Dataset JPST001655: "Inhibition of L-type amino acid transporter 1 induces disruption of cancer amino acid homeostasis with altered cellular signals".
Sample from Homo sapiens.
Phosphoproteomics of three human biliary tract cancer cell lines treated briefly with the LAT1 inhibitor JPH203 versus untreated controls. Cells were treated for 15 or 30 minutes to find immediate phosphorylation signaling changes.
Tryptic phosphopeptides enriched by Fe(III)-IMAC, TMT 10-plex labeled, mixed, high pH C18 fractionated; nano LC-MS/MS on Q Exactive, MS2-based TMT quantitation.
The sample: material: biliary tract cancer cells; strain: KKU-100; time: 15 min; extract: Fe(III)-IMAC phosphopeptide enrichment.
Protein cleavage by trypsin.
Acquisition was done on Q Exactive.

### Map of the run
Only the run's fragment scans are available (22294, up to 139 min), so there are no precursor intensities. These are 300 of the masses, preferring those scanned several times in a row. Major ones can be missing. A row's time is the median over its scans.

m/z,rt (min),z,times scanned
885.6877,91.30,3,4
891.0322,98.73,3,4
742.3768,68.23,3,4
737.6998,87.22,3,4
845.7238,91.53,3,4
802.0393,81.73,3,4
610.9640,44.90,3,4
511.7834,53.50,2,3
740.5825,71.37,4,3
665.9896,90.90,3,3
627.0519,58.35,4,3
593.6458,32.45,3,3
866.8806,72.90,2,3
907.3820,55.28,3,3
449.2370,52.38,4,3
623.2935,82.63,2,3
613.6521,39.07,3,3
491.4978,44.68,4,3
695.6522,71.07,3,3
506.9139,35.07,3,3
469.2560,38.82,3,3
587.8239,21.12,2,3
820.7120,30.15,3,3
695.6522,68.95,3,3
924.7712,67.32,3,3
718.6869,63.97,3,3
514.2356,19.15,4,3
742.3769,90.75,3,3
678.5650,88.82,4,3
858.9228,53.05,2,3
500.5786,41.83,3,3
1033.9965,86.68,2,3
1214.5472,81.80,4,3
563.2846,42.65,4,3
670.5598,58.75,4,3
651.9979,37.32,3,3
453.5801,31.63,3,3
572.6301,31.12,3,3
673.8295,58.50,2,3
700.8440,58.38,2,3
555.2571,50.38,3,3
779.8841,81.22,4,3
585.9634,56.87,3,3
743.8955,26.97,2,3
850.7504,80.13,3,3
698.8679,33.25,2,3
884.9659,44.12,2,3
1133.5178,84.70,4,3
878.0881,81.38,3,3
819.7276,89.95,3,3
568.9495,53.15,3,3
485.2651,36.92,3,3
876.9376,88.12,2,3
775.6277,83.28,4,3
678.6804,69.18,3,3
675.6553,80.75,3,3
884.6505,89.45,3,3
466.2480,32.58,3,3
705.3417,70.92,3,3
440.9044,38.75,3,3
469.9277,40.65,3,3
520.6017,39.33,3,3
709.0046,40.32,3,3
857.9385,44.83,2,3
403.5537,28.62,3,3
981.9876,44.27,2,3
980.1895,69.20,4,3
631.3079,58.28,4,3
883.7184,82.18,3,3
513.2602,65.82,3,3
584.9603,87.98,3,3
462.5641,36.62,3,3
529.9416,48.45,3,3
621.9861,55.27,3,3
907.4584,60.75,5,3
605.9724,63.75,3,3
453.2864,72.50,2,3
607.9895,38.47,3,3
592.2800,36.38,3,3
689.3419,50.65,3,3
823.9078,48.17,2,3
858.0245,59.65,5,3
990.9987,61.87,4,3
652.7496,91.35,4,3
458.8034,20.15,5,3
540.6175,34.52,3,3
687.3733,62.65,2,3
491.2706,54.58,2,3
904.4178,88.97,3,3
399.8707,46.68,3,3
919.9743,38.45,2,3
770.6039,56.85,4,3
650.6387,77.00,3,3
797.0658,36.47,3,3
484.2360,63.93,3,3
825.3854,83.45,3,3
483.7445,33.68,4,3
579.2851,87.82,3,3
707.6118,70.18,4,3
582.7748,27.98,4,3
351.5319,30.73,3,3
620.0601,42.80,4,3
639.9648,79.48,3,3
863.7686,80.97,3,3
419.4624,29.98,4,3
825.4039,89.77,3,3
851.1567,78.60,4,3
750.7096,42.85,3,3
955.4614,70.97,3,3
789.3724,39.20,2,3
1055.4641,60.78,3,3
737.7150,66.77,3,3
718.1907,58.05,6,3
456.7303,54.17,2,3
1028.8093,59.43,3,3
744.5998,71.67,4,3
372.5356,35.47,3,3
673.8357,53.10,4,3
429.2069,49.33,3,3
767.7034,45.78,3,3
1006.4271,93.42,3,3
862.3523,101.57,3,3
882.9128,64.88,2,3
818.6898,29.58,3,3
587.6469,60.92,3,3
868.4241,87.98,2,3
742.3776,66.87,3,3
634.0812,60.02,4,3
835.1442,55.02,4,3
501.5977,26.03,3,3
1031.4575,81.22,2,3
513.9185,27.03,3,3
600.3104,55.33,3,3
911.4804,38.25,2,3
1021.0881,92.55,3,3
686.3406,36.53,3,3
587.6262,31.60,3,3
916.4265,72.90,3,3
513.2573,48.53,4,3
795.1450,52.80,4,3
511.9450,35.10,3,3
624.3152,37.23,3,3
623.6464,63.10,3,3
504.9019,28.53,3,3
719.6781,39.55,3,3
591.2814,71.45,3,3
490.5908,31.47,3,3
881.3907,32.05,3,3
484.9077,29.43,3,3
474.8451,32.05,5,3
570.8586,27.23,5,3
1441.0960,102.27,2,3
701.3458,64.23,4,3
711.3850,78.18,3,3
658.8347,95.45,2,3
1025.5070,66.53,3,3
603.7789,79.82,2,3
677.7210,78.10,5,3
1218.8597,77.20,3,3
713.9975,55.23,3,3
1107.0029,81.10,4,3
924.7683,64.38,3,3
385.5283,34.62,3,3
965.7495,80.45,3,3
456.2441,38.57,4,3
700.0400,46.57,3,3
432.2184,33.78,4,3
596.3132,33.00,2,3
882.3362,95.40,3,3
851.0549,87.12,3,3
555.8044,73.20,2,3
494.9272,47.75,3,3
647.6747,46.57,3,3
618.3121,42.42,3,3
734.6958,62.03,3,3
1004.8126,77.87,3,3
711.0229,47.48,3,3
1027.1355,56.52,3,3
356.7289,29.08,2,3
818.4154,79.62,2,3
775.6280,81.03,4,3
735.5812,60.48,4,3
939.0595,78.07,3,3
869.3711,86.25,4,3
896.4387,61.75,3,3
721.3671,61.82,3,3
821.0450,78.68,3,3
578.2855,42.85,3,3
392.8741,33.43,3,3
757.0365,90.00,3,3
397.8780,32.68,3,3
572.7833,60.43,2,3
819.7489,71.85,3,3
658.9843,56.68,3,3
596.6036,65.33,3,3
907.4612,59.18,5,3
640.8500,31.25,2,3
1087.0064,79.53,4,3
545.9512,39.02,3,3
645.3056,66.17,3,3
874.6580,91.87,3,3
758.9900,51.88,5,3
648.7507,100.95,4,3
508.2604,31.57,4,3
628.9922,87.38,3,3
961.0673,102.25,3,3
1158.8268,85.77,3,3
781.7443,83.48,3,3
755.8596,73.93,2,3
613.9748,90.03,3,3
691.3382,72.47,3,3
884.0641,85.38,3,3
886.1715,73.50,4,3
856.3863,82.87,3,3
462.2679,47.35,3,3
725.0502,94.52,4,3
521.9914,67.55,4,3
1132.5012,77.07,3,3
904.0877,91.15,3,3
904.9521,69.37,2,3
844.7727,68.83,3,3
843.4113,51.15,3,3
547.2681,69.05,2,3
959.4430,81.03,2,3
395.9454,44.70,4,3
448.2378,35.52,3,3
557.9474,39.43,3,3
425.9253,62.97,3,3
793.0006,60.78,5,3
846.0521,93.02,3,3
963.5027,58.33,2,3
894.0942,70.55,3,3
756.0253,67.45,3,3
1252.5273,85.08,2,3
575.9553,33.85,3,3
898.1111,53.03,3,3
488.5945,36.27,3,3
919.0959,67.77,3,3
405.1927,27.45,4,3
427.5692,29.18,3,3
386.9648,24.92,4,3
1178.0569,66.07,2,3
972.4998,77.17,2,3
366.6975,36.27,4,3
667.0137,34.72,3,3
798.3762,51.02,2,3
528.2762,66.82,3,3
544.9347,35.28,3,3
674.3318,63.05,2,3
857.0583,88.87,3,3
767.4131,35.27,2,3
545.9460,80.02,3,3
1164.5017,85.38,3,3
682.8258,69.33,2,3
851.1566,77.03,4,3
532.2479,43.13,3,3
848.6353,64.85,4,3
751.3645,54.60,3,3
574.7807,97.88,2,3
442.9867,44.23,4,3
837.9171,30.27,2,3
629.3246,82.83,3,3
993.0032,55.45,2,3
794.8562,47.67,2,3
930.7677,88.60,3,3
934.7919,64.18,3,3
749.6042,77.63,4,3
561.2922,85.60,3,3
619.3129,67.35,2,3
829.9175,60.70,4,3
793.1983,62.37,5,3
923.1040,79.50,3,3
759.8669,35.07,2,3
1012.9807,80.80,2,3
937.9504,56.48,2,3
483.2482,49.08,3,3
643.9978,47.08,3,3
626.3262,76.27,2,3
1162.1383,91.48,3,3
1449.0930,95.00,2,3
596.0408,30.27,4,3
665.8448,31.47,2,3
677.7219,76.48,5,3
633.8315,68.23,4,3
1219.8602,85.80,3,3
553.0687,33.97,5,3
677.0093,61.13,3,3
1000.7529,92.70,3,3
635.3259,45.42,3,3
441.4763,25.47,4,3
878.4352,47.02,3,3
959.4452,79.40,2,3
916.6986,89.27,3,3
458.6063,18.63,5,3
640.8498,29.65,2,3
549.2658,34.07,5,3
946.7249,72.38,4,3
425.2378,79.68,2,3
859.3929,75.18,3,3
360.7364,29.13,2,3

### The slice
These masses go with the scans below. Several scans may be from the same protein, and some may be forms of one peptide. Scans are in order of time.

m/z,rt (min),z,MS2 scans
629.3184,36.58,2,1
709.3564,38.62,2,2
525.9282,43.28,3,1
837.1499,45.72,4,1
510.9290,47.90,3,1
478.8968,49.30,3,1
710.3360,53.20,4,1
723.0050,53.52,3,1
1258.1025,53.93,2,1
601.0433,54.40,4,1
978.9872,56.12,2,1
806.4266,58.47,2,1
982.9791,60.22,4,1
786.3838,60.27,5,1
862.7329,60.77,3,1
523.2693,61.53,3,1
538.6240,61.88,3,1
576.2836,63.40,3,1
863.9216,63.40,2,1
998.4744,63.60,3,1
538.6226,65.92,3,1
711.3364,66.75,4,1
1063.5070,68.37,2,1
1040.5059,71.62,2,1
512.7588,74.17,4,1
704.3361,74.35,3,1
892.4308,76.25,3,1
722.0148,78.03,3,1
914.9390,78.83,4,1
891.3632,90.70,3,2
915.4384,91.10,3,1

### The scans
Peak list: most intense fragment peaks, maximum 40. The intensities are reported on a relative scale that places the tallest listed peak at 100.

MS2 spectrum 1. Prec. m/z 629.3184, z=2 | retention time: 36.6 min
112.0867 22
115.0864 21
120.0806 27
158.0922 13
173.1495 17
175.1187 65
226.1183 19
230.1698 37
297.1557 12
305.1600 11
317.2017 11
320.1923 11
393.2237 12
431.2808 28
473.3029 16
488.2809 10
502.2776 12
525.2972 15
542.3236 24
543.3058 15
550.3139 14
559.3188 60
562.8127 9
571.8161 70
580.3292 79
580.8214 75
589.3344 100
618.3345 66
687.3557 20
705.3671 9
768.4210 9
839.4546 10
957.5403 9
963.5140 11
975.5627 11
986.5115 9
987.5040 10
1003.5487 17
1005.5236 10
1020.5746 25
Assignment: (tmt)-SRS(ph)PQAFR (confidence 0.99)
From: E3 ubiquitin-protein ligase RBBP6 (RBBP6, Q7Z6E9)
Fragment assignments: 112.0867: R-NH3 immonium | 120.0806: F immonium | 158.0922: y1-NH3 | 175.1187: y1 | 230.1698: whole tag | 297.1557: internal-PQA | 305.1600: y2-NH3 | 317.2017: b1 | 320.1923: b4-H3PO4++ | 393.2237: y3 | 473.3029: b2 | 542.3236: b3-H3PO4 | 580.3292: precursor-H3PO4++ | 618.3345: y5 | 687.3557: y6-H3PO4

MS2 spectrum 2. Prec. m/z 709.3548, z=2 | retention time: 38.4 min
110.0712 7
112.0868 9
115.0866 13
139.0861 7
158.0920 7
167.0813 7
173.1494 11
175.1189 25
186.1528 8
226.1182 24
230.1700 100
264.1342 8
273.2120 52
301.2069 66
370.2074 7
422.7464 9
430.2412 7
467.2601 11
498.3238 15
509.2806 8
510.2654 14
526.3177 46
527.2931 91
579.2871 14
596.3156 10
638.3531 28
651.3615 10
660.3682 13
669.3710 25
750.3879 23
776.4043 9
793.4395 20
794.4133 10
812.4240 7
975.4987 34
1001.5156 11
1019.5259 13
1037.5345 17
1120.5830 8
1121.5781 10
Assignment: (tmt)-APQPTS(ph)PPASR (confidence 0.98)
From: Probable E3 ubiquitin-protein ligase DTX2 (DTX2, Q86UW9)
Fragment assignments: 112.0868: R-NH3 immonium | 158.0920: y1-NH3 | 175.1189: y1 | 226.1182: internal-PQ | 230.1700: whole tag | 273.2120: a1 | 301.2069: b1 | 430.2412: y4 | 498.3238: a3 | 509.2806: y5-H2O | 510.2654: y5-NH3 | 526.3177: b3 | 527.2931: y5 | 596.3156: y6-H3PO4 | 660.3682: precursor-H3PO4++ | 793.4395: b6-H3PO4 | 794.4133: y8-H3PO4 | 1019.5259: y10-H3PO4

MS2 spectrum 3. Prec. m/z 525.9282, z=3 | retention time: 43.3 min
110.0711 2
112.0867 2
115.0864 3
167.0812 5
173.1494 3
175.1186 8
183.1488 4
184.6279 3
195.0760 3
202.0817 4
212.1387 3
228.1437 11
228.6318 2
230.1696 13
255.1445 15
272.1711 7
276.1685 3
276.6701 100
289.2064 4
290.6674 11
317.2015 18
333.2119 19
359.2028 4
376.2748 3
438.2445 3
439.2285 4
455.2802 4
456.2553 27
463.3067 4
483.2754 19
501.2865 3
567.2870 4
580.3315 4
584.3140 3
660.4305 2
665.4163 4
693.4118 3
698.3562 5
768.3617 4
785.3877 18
Assignment: (tmt)-SPS(ph)PISNQPSPR (confidence 0.98)
From: TGF-beta-activated kinase 1 and MAP3K7-binding protein 3 (TAB3, Q8N5C8)
Fragment assignments: 112.0867: R-NH3 immonium | 175.1186: y1 | 202.0817: internal-SN | 228.6318: y4++ | 230.1696: whole tag | 255.1445: y2-NH3 | 272.1711: y2 | 289.2064: a1 | 317.2015: b1 | 359.2028: y3 | 438.2445: y4-H2O | 439.2285: y4-NH3 | 456.2553: y4 | 483.2754: b3-H3PO4 | 567.2870: y5-NH3 | 580.3315: b4-H3PO4 | 584.3140: y5 | 693.4118: b5-H3PO4 | 698.3562: y6 | 768.3617: y7-NH3 | 785.3877: y7

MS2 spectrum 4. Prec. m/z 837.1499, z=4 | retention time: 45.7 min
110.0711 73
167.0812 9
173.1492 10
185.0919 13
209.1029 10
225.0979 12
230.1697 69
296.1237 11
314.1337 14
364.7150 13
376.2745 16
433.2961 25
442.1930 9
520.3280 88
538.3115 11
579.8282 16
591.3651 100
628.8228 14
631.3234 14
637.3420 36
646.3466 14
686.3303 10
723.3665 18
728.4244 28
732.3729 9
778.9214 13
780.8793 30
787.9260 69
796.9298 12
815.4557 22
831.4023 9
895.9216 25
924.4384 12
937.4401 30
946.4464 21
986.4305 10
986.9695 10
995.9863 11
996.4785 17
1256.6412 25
Assignment: (tmt)-GNTESK(tmt)T(ph)DGDDTETVPSEQSHASGK(tmt) at M+1 (confidence 0.80) / (tmt)-GNTES(ph)K(tmt)TDGDDTETVPSEQSHASGK(tmt) at M+1 (confidence 0.15)
From: Ribosome quality control complex subunit TCF25 (TCF25, Q9BQ70)
Fragment assignments (first sequence): 110.0711: H immonium | 167.0812: internal-PS-H2O | 185.0919: internal-PS | 209.1029: internal-HA | 225.0979: internal-SH | 230.1697: whole tag | 296.1237: internal-PSE-H2O | 314.1337: internal-PSE | 364.7150: y5++ | 376.2745: y1 | 433.2961: y2 | 442.1930: internal-PSEQ | 520.3280: y3 | 538.3115: b6++ | 579.8282: b7-H3PO4++ | 591.3651: y4 | 628.8228: b7++ | 631.3234: b4 | 637.3420: b8-H3PO4++ | 686.3303: b8++ | 723.3665: b10-H3PO4++ | 728.4244: y5 | 780.8793: b11-H3PO4++ | 815.4557: y6 | 831.4023: b12-H3PO4++ | 895.9216: b13-H3PO4++ | 946.4464: b14-H3PO4++ | 986.4305: b14-H2O++ | 995.9863: b15-H3PO4++

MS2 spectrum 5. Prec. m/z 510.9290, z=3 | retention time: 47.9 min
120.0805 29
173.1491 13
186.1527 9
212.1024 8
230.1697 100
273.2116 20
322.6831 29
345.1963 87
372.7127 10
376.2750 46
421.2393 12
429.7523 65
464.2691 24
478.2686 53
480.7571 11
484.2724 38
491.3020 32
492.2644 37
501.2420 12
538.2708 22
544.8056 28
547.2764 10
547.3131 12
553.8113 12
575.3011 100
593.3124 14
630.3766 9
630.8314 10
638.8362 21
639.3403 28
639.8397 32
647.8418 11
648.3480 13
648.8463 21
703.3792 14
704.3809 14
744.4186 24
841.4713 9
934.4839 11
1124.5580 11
Assignment: (tmt)-DFT(ph)PNRDK(tmt) (confidence 0.99)
From: E3 ubiquitin-protein ligase RBBP6 (RBBP6, Q7Z6E9)
Fragment assignments: 120.0805: F immonium | 212.1024: internal-PN | 230.1697: whole tag | 345.1963: b1 | 372.7127: y4-NH3++ | 376.2750: y1 | 421.2393: y5-NH3++ | 429.7523: y5++ | 464.2691: a2 | 478.2686: precursor-H3PO4+++ | 491.3020: y2 | 492.2644: b2 | 544.8056: y7-H3PO4++ | 575.3011: b3-H3PO4 | 630.3766: y3-NH3 | 744.4186: y4-NH3 | 841.4713: y5-NH3

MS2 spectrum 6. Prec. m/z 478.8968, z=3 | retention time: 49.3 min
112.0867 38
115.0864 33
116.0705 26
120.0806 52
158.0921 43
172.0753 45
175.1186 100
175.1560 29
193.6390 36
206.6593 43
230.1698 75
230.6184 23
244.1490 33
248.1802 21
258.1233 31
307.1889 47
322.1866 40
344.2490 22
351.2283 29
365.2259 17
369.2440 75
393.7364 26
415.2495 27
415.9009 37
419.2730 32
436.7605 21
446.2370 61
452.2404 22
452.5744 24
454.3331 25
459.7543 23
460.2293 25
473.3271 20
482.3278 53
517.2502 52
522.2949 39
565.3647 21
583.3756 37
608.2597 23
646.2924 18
Assignment: (tmt)-RLTEGC(cam)S(ph)FR (confidence 0.99)
From: Small ribosomal subunit protein eS27 (RPS27, P42677) (or a close relative)
Fragment assignments: 112.0867: R-NH3 immonium | 120.0806: F immonium | 158.0921: y1-NH3 | 175.1186: y1 | 193.6390: b1++ | 230.1698: whole tag | 322.1866: y2 | 365.2259: b4++ | 393.7364: b5++ | 446.2370: precursor-H3PO4+++ | 482.3278: b2-NH3 | 583.3756: b3-NH3 | 608.2597: y5-H3PO4

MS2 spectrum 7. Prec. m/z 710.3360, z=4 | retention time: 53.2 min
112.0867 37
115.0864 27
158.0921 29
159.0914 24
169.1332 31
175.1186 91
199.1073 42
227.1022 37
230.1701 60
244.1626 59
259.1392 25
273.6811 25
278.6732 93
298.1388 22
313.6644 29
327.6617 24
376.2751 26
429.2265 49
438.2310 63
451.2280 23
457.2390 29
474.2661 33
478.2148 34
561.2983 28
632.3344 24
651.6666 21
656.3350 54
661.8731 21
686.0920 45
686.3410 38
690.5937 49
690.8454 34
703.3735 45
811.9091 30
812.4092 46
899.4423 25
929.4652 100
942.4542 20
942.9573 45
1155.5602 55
Assignment: (tmt)-TRS(ph)WDSSSPVDRPEPEAASPTTR (confidence 0.95)
From: Zinc finger C3HC-type protein 1 (ZC3HC1, Q86WB0)
Fragment assignments: 112.0867: R-NH3 immonium | 158.0921: y1-NH3 | 159.0914: W immonium | 175.1186: y1 | 199.1073: internal-PT | 227.1022: internal-PE | 230.1701: whole tag | 244.1626: b2++ | 259.1392: y2-NH3 | 278.6732: b3-H3PO4++ | 298.1388: internal-PEA | 327.6617: b3++ | 429.2265: b5-H3PO4++ | 457.2390: y4-NH3 | 474.2661: y4 | 478.2148: b5++ | 561.2983: y5 | 632.3344: y6 | 656.3350: y12++ | 686.3410: y7-NH3 | 703.3735: y7 | 811.9091: y15++ | 812.4092: y15++ 13C | 929.4652: y9 | 942.4542: y18++ | 942.9573: y18++ 13C | 1155.5602: y11

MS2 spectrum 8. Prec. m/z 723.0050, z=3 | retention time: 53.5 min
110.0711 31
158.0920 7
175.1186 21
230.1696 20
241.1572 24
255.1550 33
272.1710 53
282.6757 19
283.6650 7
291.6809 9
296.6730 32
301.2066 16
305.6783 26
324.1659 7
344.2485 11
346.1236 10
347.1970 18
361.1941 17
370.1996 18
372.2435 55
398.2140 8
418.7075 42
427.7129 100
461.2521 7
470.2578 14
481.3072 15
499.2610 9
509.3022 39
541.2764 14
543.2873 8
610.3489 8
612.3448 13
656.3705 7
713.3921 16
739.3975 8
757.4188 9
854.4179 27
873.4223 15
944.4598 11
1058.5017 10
Assignment: (tmt)-AAHTEDINAC(cam)TLTTS(ph)PR (confidence 0.85) / (tmt)-AAHTEDINAC(cam)TLTT(ph)SPR (confidence 0.05) / (tmt)-AAHTEDINAC(cam)TLT(ph)TSPR (confidence 0.05)
From: RAF proto-oncogene serine/threonine-protein kinase (RAF1, P04049)
Fragment assignments (first sequence): 110.0711: H immonium | 158.0920: y1-NH3 | 175.1186: y1 | 230.1696: whole tag | 255.1550: b3++ | 272.1710: y2 | 296.6730: b4-H2O++ | 301.2066: b1 | 305.6783: b4++ | 344.2485: a2 | 346.1236: internal-TED | 361.1941: b5-H2O++ | 370.1996: b5++ | 372.2435: b2 | 418.7075: b6-H2O++ | 427.7129: b6++ | 481.3072: a3 | 509.3022: b3 | 541.2764: b8++ | 543.2873: y5-H3PO4 | 610.3489: b4 | 656.3705: y6-H3PO4 | 739.3975: b5 | 757.4188: y7-H3PO4 | 854.4179: b6

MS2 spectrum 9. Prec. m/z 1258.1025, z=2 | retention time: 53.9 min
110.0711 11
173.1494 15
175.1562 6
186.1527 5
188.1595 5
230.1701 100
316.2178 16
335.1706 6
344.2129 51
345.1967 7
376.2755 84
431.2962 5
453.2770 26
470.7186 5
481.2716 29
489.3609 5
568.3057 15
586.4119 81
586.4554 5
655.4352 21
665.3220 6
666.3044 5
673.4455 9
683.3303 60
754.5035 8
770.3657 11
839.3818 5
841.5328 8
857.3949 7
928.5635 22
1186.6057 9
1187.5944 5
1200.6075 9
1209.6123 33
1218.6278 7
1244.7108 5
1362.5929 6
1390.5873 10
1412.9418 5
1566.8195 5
Assignment: (tmt)-NHSDSSTSESEVSSVS(ph)PLK(tmt) (confidence 0.85) / (tmt)-NHSDSSTSESEVSS(ph)VSPLK(tmt) (confidence 0.10)
From: Serine/threonine-protein phosphatase 4 regulatory subunit 2 (PPP4R2, Q9NY27)
Fragment assignments (first sequence): 110.0711: H immonium | 230.1701: whole tag | 316.2178: a1 | 344.2129: b1 | 376.2755: y1 | 453.2770: a2 | 481.2716: b2 | 489.3609: y2 | 568.3057: b3 | 586.4119: y3 | 655.4352: y4-H3PO4 | 665.3220: b4-H2O | 666.3044: b4-NH3 | 683.3303: b4 | 754.5035: y5-H3PO4 | 770.3657: b5 | 839.3818: b6-H2O | 841.5328: y6-H3PO4 | 857.3949: b6 | 928.5635: y7-H3PO4 | 1362.5929: a11 | 1390.5873: b11

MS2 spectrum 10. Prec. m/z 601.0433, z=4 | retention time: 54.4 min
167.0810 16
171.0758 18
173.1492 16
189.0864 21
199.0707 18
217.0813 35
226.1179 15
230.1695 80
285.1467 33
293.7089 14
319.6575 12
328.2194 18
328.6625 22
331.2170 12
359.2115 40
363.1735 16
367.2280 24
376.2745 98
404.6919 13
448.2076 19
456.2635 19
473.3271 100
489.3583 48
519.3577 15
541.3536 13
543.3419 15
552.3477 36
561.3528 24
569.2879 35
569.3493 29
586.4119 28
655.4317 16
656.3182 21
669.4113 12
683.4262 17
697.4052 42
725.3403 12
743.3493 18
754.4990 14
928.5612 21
Against scan 9, the neutral mass is about 114.05 Da lighter. Shared peaks include that scan's y1, y2 and y3. Shifted by that mass: scan 9's b2 to 367.2280 (b1 here), b4 to 569.2879 (b3 here), b5 to 656.3182 (b4 here), b6 to 743.3493 (b5 here).
Assignment: (tmt)-HSDSSTSESEVSSVS(ph)PLK(tmt) (confidence 0.95)
From: Serine/threonine-protein phosphatase 4 regulatory subunit 2 (PPP4R2, Q9NY27)
Fragment assignments: 171.0758: internal-ST-H2O | 189.0864: internal-ST | 199.0707: internal-SE-H2O | 217.0813: internal-SE | 230.1695: whole tag | 285.1467: b3++ | 293.7089: y3++ | 319.6575: b4-H2O++ | 328.2194: y4-H3PO4++ | 328.6625: b4++ | 363.1735: b5-H2O++ | 367.2280: b1 | 376.2745: y1 | 489.3583: y2 | 569.2879: b3 | 586.4119: y3 | 655.4317: y4-H3PO4 | 656.3182: b4 | 725.3403: b5-H2O | 743.3493: b5 | 754.4990: y5-H3PO4 | 928.5612: y7-H3PO4

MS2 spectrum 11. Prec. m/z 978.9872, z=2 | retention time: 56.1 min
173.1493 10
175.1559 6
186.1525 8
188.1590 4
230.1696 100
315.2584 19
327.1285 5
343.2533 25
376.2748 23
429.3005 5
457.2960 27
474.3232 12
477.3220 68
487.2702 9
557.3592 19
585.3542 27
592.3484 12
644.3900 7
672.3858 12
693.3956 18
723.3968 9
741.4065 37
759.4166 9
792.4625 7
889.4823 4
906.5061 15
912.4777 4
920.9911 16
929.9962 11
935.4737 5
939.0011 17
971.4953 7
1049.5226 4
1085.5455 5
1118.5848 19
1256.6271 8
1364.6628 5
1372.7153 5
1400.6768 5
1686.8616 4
Assignment: (tmt)-LNQSS(ph)PDNVTDTK(tmt) (confidence 0.99)
From: Calmodulin-regulated spectrin-associated protein 2 (CAMSAP2, Q08AD1)
Fragment assignments: 230.1696: whole tag | 315.2584: a1 | 327.1285: internal-PDN | 343.2533: b1 | 376.2748: y1 | 429.3005: a2 | 457.2960: b2 | 477.3220: y2 | 557.3592: a3 | 585.3542: b3 | 592.3484: y3 | 644.3900: a4 | 672.3858: b4 | 693.3956: y4 | 741.4065: b5-H3PO4 | 792.4625: y5 | 889.4823: y6-NH3 | 906.5061: y6 | 929.9962: precursor-H3PO4++ | 1118.5848: y8

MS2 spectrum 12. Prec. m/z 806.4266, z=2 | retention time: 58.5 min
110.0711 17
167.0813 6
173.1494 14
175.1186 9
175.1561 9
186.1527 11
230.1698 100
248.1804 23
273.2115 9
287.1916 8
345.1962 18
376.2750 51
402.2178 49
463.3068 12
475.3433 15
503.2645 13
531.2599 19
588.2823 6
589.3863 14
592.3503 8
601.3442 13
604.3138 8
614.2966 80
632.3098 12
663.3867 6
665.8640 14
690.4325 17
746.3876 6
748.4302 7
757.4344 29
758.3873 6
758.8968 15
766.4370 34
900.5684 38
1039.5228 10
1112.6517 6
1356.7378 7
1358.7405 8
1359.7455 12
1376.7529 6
Assignment: (tmt)-GDET(ph)PLTNVK(tmt) (confidence 0.99)
From: Isoform 2 of Bromodomain-containing protein 8 (BRD8, Q9H0E9-2) (or a close relative)
Fragment assignments: 230.1698: whole tag | 287.1916: b1 | 376.2750: y1 | 402.2178: b2 | 475.3433: y2 | 503.2645: a3 | 531.2599: b3 | 589.3863: y3 | 614.2966: b4-H3PO4 | 690.4325: y4 | 757.4344: precursor-H3PO4++ | 900.5684: y6 | 1039.5228: b8-H3PO4 | 1112.6517: y8-H3PO4

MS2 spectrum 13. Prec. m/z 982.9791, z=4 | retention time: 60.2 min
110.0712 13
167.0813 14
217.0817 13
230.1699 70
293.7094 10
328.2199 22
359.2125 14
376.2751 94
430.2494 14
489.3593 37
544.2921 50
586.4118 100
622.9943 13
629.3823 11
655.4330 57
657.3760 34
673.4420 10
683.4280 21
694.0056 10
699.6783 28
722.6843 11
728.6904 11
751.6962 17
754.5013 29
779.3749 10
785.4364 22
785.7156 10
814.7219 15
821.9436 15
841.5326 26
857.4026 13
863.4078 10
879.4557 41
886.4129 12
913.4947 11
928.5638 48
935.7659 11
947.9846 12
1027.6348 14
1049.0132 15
Assignment: (tmt)-EANLQQNEEK(tmt)NHSDSSTSESEVSSVS(ph)PLK(tmt) at M+1 (confidence 0.99)
From: Serine/threonine-protein phosphatase 4 regulatory subunit 2 (PPP4R2, Q9NY27)
Fragment assignments: 110.0712: H immonium | 217.0817: internal-SE | 230.1699: whole tag | 293.7094: y3++ | 328.2199: y4-H3PO4++ | 359.2125: b1 | 376.2751: y1 | 430.2494: b2 | 489.3593: y2 | 544.2921: b3 | 586.4118: y3 | 629.3823: a4 | 655.4330: y4-H3PO4 | 657.3760: b4 | 754.5013: y5-H3PO4 | 785.4364: b5 | 821.9436: b10++ | 841.5326: y6-H3PO4 | 913.4947: b6 | 928.5638: y7-H3PO4 | 1027.6348: y8-H3PO4

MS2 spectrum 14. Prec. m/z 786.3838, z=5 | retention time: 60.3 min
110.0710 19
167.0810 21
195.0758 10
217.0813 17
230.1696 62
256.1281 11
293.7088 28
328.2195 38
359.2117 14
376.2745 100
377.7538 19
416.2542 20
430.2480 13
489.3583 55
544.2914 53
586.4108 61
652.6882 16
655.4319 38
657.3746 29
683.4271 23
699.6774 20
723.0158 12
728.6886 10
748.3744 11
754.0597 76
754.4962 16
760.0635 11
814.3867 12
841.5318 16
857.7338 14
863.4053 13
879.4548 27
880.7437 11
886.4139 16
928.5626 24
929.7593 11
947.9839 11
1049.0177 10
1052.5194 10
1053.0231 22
Against scan 9, this peptide measures about 1412.69 Da heavier. The peaks in common include scan 9's y1, y2 and y3.
Assignment: (tmt)-EANLQQNEEK(tmt)NHSDSSTSESEVSSVS(ph)PLK(tmt) (confidence 0.90)
From: Serine/threonine-protein phosphatase 4 regulatory subunit 2 (PPP4R2, Q9NY27)
Fragment assignments: 110.0710: H immonium | 217.0813: internal-SE | 230.1696: whole tag | 293.7088: y3++ | 328.2195: y4-H3PO4++ | 359.2117: b1 | 376.2745: y1 | 377.7538: y5-H3PO4++ | 430.2480: b2 | 489.3583: y2 | 544.2914: b3 | 586.4108: y3 | 655.4319: y4-H3PO4 | 657.3746: b4 | 754.4962: y5-H3PO4 | 841.5318: y6-H3PO4 | 928.5626: y7-H3PO4

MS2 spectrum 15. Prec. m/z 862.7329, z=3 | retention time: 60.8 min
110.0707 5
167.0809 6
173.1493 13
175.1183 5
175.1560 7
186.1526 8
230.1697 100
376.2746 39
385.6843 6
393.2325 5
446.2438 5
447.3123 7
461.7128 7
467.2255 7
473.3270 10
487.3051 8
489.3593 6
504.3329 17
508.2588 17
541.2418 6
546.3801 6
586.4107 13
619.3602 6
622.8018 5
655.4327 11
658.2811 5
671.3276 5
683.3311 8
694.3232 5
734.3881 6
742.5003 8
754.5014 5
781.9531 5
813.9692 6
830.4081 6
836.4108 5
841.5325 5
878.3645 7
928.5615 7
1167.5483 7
Assignment: (tmt)-YDGES(ph)DK(tmt)EQFDDDQK(tmt) (confidence 0.99)
From: Calmodulin-regulated spectrin-associated protein 2 (CAMSAP2, Q08AD1)
Fragment assignments: 230.1697: whole tag | 376.2746: y1 | 393.2325: b1 | 487.3051: y2-NH3 | 504.3329: y2 | 508.2588: b2 | 619.3602: y3 | 694.3232: b4 | 734.3881: y4 | 878.3645: b6-H3PO4

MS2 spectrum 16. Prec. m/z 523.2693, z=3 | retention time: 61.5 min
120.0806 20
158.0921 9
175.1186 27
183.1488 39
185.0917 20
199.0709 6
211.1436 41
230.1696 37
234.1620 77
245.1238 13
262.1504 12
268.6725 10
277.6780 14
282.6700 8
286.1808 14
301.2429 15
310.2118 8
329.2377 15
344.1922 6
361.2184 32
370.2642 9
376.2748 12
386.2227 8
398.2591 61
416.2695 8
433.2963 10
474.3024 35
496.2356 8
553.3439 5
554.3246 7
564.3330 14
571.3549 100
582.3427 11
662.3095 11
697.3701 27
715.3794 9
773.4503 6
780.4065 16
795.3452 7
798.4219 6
Assignment: (tmt)-VS(ph)PSDTTPLVSR (confidence 0.95)
From: Chromodomain-helicase-DNA-binding protein 8 (CHD8, Q9HCK8)
Fragment assignments: 158.0921: y1-NH3 | 175.1186: y1 | 183.1488: internal-PL-CO | 185.0917: internal-PS | 211.1436: internal-PL | 230.1696: whole tag | 245.1238: y2-NH3 | 262.1504: y2 | 286.1808: y5++ | 301.2429: a1 | 310.2118: internal-PLV | 329.2377: b1 | 344.1922: y3-NH3 | 361.2184: y3 | 398.2591: b2-H3PO4 | 474.3024: y4 | 496.2356: b2 | 553.3439: y5-H2O | 554.3246: y5-NH3 | 571.3549: y5 | 582.3427: b4-H3PO4 | 662.3095: b4-H2O | 697.3701: b5-H3PO4 | 773.4503: y7 | 795.3452: b5 | 798.4219: b6-H3PO4

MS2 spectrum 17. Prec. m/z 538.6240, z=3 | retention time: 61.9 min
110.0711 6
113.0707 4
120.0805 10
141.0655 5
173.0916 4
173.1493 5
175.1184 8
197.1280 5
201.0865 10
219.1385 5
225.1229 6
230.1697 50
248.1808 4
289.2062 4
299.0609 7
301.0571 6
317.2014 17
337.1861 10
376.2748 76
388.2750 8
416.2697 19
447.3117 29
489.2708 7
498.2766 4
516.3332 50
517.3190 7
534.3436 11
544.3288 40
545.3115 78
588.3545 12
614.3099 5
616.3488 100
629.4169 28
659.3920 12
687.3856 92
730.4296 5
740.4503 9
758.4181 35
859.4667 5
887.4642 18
Assignment: (tmt)-SVEAAAELS(ph)AK(tmt) (confidence 0.99)
From: Parathymosin (PTMS, P20962)
Fragment assignments: 173.0916: internal-EA-CO | 201.0865: internal-EA | 230.1697: whole tag | 289.2062: a1 | 317.2014: b1 | 376.2748: y1 | 388.2750: a2 | 416.2697: b2 | 447.3117: y2 | 516.3332: y3-H3PO4 | 517.3190: a3 | 545.3115: b3 | 588.3545: a4 | 614.3099: y3 | 616.3488: b4 | 629.4169: y4-H3PO4 | 659.3920: a5 | 687.3856: b5 | 730.4296: a6 | 758.4181: b6 | 859.4667: a7 | 887.4642: b7

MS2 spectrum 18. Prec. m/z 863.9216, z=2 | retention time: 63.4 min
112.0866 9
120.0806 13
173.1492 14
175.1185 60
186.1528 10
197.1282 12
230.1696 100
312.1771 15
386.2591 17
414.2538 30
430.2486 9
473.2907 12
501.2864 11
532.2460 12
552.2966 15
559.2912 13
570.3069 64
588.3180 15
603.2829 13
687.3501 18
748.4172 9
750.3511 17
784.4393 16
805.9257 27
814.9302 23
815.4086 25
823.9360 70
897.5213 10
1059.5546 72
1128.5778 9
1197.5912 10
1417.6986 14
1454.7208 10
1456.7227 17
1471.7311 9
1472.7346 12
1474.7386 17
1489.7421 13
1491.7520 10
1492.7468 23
Assignment: (tmt)-PSSS(ph)PVIFAGGQDR (confidence 0.95)
From: Poly(rC)-binding protein 2 (PCBP2, Q15366)
Fragment assignments: 112.0866: R-NH3 immonium | 120.0806: F immonium | 175.1185: y1 | 197.1282: internal-PV | 230.1696: whole tag | 386.2591: a2 | 414.2538: b2 | 473.2907: a3 | 501.2864: b3 | 532.2460: y5 | 570.3069: b4-H3PO4 | 603.2829: y6 | 750.3511: y7 | 814.9302: precursor-H3PO4++ | 1059.5546: y10 | 1128.5778: y11-H3PO4

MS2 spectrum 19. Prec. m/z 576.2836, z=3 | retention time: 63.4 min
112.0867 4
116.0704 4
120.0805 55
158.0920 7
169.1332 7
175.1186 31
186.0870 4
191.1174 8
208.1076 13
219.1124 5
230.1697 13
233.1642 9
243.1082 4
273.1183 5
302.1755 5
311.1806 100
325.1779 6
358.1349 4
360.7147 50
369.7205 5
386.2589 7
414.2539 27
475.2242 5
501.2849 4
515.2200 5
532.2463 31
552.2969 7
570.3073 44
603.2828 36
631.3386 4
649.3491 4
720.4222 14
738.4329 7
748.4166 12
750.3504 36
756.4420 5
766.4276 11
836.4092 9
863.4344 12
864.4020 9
The same neutral mass as scan 18, in a different charge state and at about the same time. Recurring here: that scan's b2, b3, y1, y5, y6 and y7.
Assignment: (tmt)-PSSS(ph)PVIFAGGQDR (confidence 0.98)
From: Poly(rC)-binding protein 2 (PCBP2, Q15366)
Fragment assignments: 112.0867: R-NH3 immonium | 120.0805: F immonium | 158.0920: y1-NH3 | 175.1186: y1 | 186.0870: internal-GQ | 191.1174: internal-FA-CO | 219.1124: internal-FA | 230.1697: whole tag | 243.1082: internal-GGQ | 273.1183: y2-NH3 | 358.1349: internal-GGQD | 386.2589: a2 | 414.2539: b2 | 475.2242: y4 | 501.2849: b3 | 515.2200: y5-NH3 | 532.2463: y5 | 570.3073: b4-H3PO4 | 603.2828: y6 | 750.3504: y7 | 766.4276: b6-H3PO4 | 836.4092: a6 | 863.4344: y8 | 864.4020: b6

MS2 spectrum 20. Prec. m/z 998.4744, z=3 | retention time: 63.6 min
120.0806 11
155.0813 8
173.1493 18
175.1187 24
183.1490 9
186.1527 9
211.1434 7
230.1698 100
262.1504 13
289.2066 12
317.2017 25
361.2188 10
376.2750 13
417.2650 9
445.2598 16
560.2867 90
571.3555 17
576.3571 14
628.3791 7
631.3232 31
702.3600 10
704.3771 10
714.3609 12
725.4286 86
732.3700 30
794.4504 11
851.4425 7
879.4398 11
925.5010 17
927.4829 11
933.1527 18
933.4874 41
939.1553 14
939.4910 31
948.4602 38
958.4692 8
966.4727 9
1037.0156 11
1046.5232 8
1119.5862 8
Assignment: (tmt)-SQDATFS(ph)PGSEQAEK(tmt)S(ph)PGPIVSR (confidence 0.90) / (tmt)-SQDATFSPGS(ph)EQAEK(tmt)S(ph)PGPIVSR (confidence 0.05)
From: Zinc finger C3HC-type protein 1 (ZC3HC1, Q86WB0)
Fragment assignments (first sequence): 120.0806: F immonium | 155.0813: internal-PG | 175.1187: y1 | 183.1490: internal-PI-CO | 211.1434: internal-PI | 230.1698: whole tag | 262.1504: y2 | 289.2066: a1 | 317.2017: b1 | 361.2188: y3 | 417.2650: a2 | 445.2598: b2 | 560.2867: b3 | 571.3555: y5 | 576.3571: y9-H3PO4++ | 628.3791: y6 | 631.3232: b4 | 704.3771: a5 | 714.3609: b5-H2O | 725.4286: y7 | 732.3700: b5 | 794.4504: y8-H3PO4 | 851.4425: a6 | 879.4398: b6 | 925.5010: y16-H3PO4++ | 948.4602: b7-H3PO4

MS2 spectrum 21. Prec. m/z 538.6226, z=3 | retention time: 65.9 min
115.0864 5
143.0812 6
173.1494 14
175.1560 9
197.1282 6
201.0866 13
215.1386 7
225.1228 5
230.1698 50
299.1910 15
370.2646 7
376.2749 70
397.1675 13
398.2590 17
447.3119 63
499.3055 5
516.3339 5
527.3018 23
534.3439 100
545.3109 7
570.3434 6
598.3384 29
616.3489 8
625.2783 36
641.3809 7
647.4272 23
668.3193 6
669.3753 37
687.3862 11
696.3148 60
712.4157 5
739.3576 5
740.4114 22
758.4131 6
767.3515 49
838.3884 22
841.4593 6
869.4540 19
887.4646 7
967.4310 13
Assignment: (tmt)-S(ph)VEAAAELSAK(tmt) (confidence 0.99)
From: Parathymosin (PTMS, P20962)
Fragment assignments: 115.0864: internal-AA-CO | 143.0812: internal-AA | 201.0866: internal-EA | 230.1698: whole tag | 376.2749: y1 | 397.1675: b1 | 398.2590: b2-H3PO4 | 447.3119: y2 | 516.3339: y3-H2O | 527.3018: b3-H3PO4 | 534.3439: y3 | 598.3384: b4-H3PO4 | 625.2783: b3 | 647.4272: y4 | 668.3193: a4 | 669.3753: b5-H3PO4 | 696.3148: b4 | 739.3576: a5 | 740.4114: b6-H3PO4 | 767.3515: b5 | 838.3884: b6 | 869.4540: b7-H3PO4 | 967.4310: b7

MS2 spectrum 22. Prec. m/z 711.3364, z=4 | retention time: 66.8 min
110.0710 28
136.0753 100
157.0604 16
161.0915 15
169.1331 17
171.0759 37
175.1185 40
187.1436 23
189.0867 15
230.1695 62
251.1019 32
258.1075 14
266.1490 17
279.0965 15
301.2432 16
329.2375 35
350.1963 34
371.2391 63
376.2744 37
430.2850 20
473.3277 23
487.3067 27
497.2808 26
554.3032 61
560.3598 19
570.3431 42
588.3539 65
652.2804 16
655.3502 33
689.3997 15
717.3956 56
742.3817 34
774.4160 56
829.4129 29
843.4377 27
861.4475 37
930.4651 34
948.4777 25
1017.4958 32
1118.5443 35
Assignment: (tmt)-VTGTEGSSSTLVDYTSTSSTGGS(ph)PVR (confidence 0.99)
From: E3 ubiquitin-protein ligase RBBP6 (RBBP6, Q7Z6E9)
Fragment assignments: 136.0753: Y immonium | 161.0915: internal-ST-CO | 171.0759: internal-ST-H2O | 175.1185: y1 | 189.0867: internal-ST | 230.1695: whole tag | 251.1019: internal-DY-CO | 279.0965: internal-DY | 301.2432: a1 | 329.2375: b1 | 371.2391: y3 | 430.2850: b2 | 487.3067: b3 | 497.2808: y5-H3PO4 | 554.3032: y6-H3PO4 | 560.3598: a4 | 570.3431: b4-H2O | 588.3539: b4 | 652.2804: y6 | 655.3502: y7-H3PO4 | 689.3997: a5 | 717.3956: b5 | 742.3817: y8-H3PO4 | 774.4160: b6 | 829.4129: y9-H3PO4 | 843.4377: b7-H2O | 861.4475: b7 | 930.4651: b8-H2O | 948.4777: b8 | 1017.4958: b9-H2O | 1118.5443: b10-H2O

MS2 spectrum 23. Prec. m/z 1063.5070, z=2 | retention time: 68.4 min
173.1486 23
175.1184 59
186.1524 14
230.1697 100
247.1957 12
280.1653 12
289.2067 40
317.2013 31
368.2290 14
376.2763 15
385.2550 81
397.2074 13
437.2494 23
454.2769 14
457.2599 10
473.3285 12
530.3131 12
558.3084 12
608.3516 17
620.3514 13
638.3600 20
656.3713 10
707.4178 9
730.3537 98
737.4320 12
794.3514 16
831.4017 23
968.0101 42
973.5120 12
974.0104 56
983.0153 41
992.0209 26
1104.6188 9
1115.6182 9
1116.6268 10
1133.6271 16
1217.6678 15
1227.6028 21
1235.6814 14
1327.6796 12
Assignment: (tmt)-SM(ox)GTGDTPGLEVPSS(ph)PLR (confidence 0.85)
From: Zinc finger C3HC-type protein 1 (ZC3HC1, Q86WB0)
Fragment assignments: 175.1184: y1 | 230.1697: whole tag | 289.2067: a1 | 317.2013: b1 | 368.2290: y3-NH3 | 385.2550: y3 | 397.2074: internal-PGLE | 454.2769: y4-H3PO4 | 457.2599: b3-CH4SO | 558.3084: b4-CH4SO | 638.3600: y6-H3PO4 | 730.3537: b6-CH4SO | 737.4320: y7-H3PO4 | 794.3514: b6 | 831.4017: b7-CH4SO | 1133.6271: y11-H3PO4 | 1227.6028: b11-CH4SO

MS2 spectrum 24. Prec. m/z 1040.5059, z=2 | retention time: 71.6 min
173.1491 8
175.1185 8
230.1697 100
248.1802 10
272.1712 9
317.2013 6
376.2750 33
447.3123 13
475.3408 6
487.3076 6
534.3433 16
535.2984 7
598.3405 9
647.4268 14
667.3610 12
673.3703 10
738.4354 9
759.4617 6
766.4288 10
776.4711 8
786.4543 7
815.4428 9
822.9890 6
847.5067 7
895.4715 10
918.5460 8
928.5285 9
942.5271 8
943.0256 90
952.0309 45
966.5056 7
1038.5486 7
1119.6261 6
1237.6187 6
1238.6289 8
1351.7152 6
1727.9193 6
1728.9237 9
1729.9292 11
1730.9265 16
Compared with scan 21, this peptide measures about 466.15 Da heavier. Shared peaks include that scan's y1, y2, y3 and y4.
Assignment: (ac)-S(ph)EK(tmt)S(ph)VEAAAELSAK(tmt) (confidence 0.99)
From: Parathymosin (PTMS, P20962)
Fragment assignments: 230.1697: whole tag | 376.2750: y1 | 447.3123: y2 | 534.3433: y3 | 598.3405: b3-H3PO4 | 647.4268: y4 | 776.4711: y5 | 847.5067: y6 | 918.5460: y7

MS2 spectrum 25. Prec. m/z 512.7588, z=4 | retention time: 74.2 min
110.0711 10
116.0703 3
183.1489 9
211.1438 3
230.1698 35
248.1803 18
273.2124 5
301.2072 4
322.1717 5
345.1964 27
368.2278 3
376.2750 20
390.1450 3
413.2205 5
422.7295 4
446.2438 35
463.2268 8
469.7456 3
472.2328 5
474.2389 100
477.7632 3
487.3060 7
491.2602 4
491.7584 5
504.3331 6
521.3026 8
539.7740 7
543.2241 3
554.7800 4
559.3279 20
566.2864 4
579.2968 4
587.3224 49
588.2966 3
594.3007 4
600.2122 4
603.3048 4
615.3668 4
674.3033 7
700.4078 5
Assignment: none found

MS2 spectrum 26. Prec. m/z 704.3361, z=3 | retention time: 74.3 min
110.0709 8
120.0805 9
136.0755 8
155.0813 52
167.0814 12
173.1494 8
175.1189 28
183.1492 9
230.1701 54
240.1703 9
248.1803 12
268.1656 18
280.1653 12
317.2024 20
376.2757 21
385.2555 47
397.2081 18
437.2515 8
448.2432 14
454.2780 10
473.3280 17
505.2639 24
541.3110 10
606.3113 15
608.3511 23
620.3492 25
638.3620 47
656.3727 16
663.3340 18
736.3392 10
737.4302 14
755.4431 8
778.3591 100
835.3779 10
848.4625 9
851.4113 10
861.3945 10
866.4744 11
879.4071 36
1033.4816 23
Assignment: (tmt)-SMGTGDTPGLEVPSS(ph)PLR at M+1 (confidence 0.95)
From: Zinc finger C3HC-type protein 1 (ZC3HC1, Q86WB0)
Fragment assignments: 155.0813: internal-PG | 175.1189: y1 | 230.1701: whole tag | 268.1656: internal-PGL | 317.2024: b1 | 385.2555: y3 | 397.2081: internal-PGLE | 448.2432: b2 | 454.2780: y4-H3PO4 | 505.2639: b3 | 541.3110: y5-H3PO4 | 606.3113: b4 | 638.3620: y6-H3PO4 | 663.3340: b5 | 736.3392: y6 | 737.4302: y7-H3PO4 | 778.3591: b6 | 851.4113: a7 | 861.3945: b7-H2O | 866.4744: y8-H3PO4 | 879.4071: b7 | 1033.4816: b9

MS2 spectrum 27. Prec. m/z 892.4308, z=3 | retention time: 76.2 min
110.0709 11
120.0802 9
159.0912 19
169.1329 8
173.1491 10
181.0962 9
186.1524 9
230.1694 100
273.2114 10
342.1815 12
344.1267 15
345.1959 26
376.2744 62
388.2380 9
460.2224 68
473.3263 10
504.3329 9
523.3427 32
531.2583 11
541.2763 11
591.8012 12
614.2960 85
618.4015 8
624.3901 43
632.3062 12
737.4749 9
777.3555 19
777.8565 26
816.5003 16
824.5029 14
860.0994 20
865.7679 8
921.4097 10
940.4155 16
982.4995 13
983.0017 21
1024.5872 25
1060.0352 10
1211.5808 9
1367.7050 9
Assignment: (tmt)-DDAT(ph)PVRDEPMDAESITFK(tmt) (confidence 0.99)
From: E3 ubiquitin-protein ligase RBBP6 (RBBP6, Q7Z6E9)
Fragment assignments: 120.0802: F immonium | 230.1694: whole tag | 344.1267: internal-PMD | 345.1959: b1 | 376.2744: y1 | 460.2224: b2 | 523.3427: y2 | 531.2583: b3 | 541.2763: b8-H3PO4++ | 614.2960: b4-H3PO4 | 624.3901: y3 | 737.4749: y4 | 777.3555: b12-H3PO4++ | 777.8565: b12-H3PO4++ 13C | 824.5029: y5 | 982.4995: y15++ | 983.0017: y15++ 13C | 1024.5872: y7 | 1367.7050: y10

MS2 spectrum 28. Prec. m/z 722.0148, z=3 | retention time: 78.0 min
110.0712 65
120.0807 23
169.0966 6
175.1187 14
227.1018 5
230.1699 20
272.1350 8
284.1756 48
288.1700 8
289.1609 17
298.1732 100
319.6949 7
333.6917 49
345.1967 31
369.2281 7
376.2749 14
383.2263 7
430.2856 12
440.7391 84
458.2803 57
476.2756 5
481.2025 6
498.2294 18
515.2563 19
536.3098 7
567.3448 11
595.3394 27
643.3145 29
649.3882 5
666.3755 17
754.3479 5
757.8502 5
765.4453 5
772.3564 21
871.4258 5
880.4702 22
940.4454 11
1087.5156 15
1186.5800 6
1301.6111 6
Assignment: (tmt)-DLHAVDVFS(ph)VEGAPENR (confidence 0.99)
From: Zinc finger protein 618 (ZNF618, Q5T7W0)
Fragment assignments: 110.0712: H immonium | 120.0807: F immonium | 169.0966: internal-AP | 175.1187: y1 | 227.1018: internal-PE | 230.1699: whole tag | 272.1350: y2-NH3 | 289.1609: y2 | 298.1732: b3++ | 333.6917: b4++ | 345.1967: b1 | 383.2263: b5++ | 430.2856: a2 | 440.7391: b6++ | 458.2803: b2 | 498.2294: y4-NH3 | 515.2563: y4 | 567.3448: a3 | 595.3394: b3 | 643.3145: y6 | 666.3755: b4 | 754.3479: y7-H2O | 765.4453: b5 | 772.3564: y7 | 871.4258: y8 | 880.4702: b6 | 940.4454: y9-H3PO4 | 1087.5156: y10-H3PO4 | 1186.5800: y11-H3PO4 | 1301.6111: y12-H3PO4

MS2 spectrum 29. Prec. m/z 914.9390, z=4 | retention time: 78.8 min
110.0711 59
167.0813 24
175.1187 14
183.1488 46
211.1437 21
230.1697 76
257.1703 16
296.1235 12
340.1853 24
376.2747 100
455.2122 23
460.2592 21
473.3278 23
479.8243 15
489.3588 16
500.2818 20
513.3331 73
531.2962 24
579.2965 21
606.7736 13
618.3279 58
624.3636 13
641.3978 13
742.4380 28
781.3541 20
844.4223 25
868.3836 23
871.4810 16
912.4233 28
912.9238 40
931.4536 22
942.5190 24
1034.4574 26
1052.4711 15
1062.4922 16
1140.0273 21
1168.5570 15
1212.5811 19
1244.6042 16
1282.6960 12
Assignment: (tmt)-TEASPESMLS(ph)PSHGSNPIEDPLEAETQHK(tmt) (confidence 0.95)
From: Isoform 2 of Bromodomain-containing protein 8 (BRD8, Q9H0E9-2) (or a close relative)
Fragment assignments: 110.0711: H immonium | 183.1488: internal-PI-CO | 211.1437: internal-PI | 230.1697: whole tag | 257.1703: y2++ | 340.1853: internal-PIE | 376.2747: y1 | 455.2122: internal-PIED | 460.2592: b2 | 513.3331: y2 | 531.2962: b3 | 618.3279: b4 | 624.3636: y3-NH3 | 641.3978: y3 | 742.4380: y4 | 844.4223: b6 | 871.4810: y5 | 912.4233: b16-H3PO4++ | 912.9238: b16-H3PO4++ 13C | 931.4536: b7 | 942.5190: y6 | 1062.4922: b8 | 1244.6042: b10-H3PO4

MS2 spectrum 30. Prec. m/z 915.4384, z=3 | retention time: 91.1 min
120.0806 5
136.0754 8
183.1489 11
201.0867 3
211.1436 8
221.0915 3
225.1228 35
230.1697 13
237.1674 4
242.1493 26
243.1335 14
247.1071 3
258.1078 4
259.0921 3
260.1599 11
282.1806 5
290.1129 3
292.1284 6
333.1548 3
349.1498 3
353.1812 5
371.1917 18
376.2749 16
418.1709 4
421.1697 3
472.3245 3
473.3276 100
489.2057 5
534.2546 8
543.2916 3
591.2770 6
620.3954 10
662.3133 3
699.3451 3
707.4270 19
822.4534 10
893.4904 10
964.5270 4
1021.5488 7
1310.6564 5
Assignment: not identified

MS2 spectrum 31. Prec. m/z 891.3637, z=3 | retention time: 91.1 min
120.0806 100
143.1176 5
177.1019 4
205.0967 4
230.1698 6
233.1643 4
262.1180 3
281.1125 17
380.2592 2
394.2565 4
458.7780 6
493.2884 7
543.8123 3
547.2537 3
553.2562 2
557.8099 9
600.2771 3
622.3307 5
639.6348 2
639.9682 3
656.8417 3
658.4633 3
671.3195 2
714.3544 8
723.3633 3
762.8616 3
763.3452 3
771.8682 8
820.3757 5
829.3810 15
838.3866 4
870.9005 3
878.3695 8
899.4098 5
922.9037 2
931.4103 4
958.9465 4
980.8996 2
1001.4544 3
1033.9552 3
Assignment: no confident match

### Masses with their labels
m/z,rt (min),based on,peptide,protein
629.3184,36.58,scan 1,(tmt)-SRS(ph)PQAFR,RBBP6
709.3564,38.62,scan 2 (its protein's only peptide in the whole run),(tmt)-APQPTS(ph)PPASR,DTX2 (rests on one peptide)
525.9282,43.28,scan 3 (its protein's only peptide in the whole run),(tmt)-SPS(ph)PISNQPSPR,TAB3 (rests on one peptide)
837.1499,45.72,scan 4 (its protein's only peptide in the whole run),(tmt)-GNTESK(tmt)T(ph)DGDDTETVPSEQSHASGK(tmt) at M+1 (site uncertain),TCF25 (rests on one peptide)
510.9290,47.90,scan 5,(tmt)-DFT(ph)PNRDK(tmt),RBBP6
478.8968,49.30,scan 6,(tmt)-RLTEGC(cam)S(ph)FR,RPS27 (or a close relative)
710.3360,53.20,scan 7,(tmt)-TRS(ph)WDSSSPVDRPEPEAASPTTR,ZC3HC1
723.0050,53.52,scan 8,(tmt)-AAHTEDINAC(cam)TLTTS(ph)PR (site uncertain),RAF1
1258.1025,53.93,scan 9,(tmt)-NHSDSSTSESEVSSVS(ph)PLK(tmt) (site uncertain),PPP4R2
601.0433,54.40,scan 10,(tmt)-HSDSSTSESEVSSVS(ph)PLK(tmt),PPP4R2
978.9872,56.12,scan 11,(tmt)-LNQSS(ph)PDNVTDTK(tmt),CAMSAP2
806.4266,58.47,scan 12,(tmt)-GDET(ph)PLTNVK(tmt),BRD8 (or a close relative)
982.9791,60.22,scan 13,(tmt)-EANLQQNEEK(tmt)NHSDSSTSESEVSSVS(ph)PLK(tmt) at M+1,PPP4R2
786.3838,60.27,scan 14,(tmt)-EANLQQNEEK(tmt)NHSDSSTSESEVSSVS(ph)PLK(tmt),PPP4R2
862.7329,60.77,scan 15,(tmt)-YDGES(ph)DK(tmt)EQFDDDQK(tmt),CAMSAP2
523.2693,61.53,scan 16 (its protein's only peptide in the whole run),(tmt)-VS(ph)PSDTTPLVSR,CHD8 (rests on one peptide)
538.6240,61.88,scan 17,(tmt)-SVEAAAELS(ph)AK(tmt),PTMS
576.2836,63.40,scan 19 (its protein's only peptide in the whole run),(tmt)-PSSS(ph)PVIFAGGQDR,PCBP2 (rests on one peptide)
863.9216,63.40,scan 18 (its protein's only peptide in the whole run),(tmt)-PSSS(ph)PVIFAGGQDR,PCBP2 (rests on one peptide)
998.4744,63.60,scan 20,(tmt)-SQDATFS(ph)PGSEQAEK(tmt)S(ph)PGPIVSR (site uncertain),ZC3HC1
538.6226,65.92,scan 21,(tmt)-S(ph)VEAAAELSAK(tmt),PTMS
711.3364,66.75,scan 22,(tmt)-VTGTEGSSSTLVDYTSTSSTGGS(ph)PVR,RBBP6
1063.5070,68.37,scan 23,(tmt)-SM(ox)GTGDTPGLEVPSS(ph)PLR,ZC3HC1
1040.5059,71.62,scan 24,(ac)-S(ph)EK(tmt)S(ph)VEAAAELSAK(tmt),PTMS
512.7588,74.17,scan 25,no label,-
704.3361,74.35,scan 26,(tmt)-SMGTGDTPGLEVPSS(ph)PLR at M+1,ZC3HC1
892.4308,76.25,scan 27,(tmt)-DDAT(ph)PVRDEPMDAESITFK(tmt),RBBP6
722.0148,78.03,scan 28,(tmt)-DLHAVDVFS(ph)VEGAPENR,ZNF618
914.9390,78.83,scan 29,(tmt)-TEASPESMLS(ph)PSHGSNPIEDPLEAETQHK(tmt),BRD8 (or a close relative)
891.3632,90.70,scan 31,no label,-
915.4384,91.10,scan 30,no label,-

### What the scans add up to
- Scans 1, 5, 22 and 27: 4 peptides of E3 ubiquitin-protein ligase RBBP6 (RBBP6, Q7Z6E9). These scans cover residues 770-777, 981-999, 1255-1280 and 1466-1473 of its 1792 residues.
- Scans 7, 20, 23 and 26: 3 peptides of Zinc finger C3HC-type protein 1 (ZC3HC1, Q86WB0). These scans cover residues 329-374 and 381-398 of its 502 residues.
- Scans 9, 10, 13 and 14: 3 peptides of Serine/threonine-protein phosphatase 4 regulatory subunit 2 (PPP4R2, Q9NY27). These scans cover residues 201-229 of its 417 residues.
- Scans 11 and 15: 2 peptides of Calmodulin-regulated spectrin-associated protein 2 (CAMSAP2, Q08AD1). These scans cover residues 595-607 and 1144-1158 of its 1489 residues.
- Scans 12 and 29: 2 peptides of Isoform 2 of Bromodomain-containing protein 8 (BRD8, Q9H0E9-2). These scans cover residues 639-677 of its 951 residues. Each could also come from a close relative.
- Scans 17, 21 and 24: 2 peptides of Parathymosin (PTMS, P20962). These scans cover residues 2-15 of its 102 residues.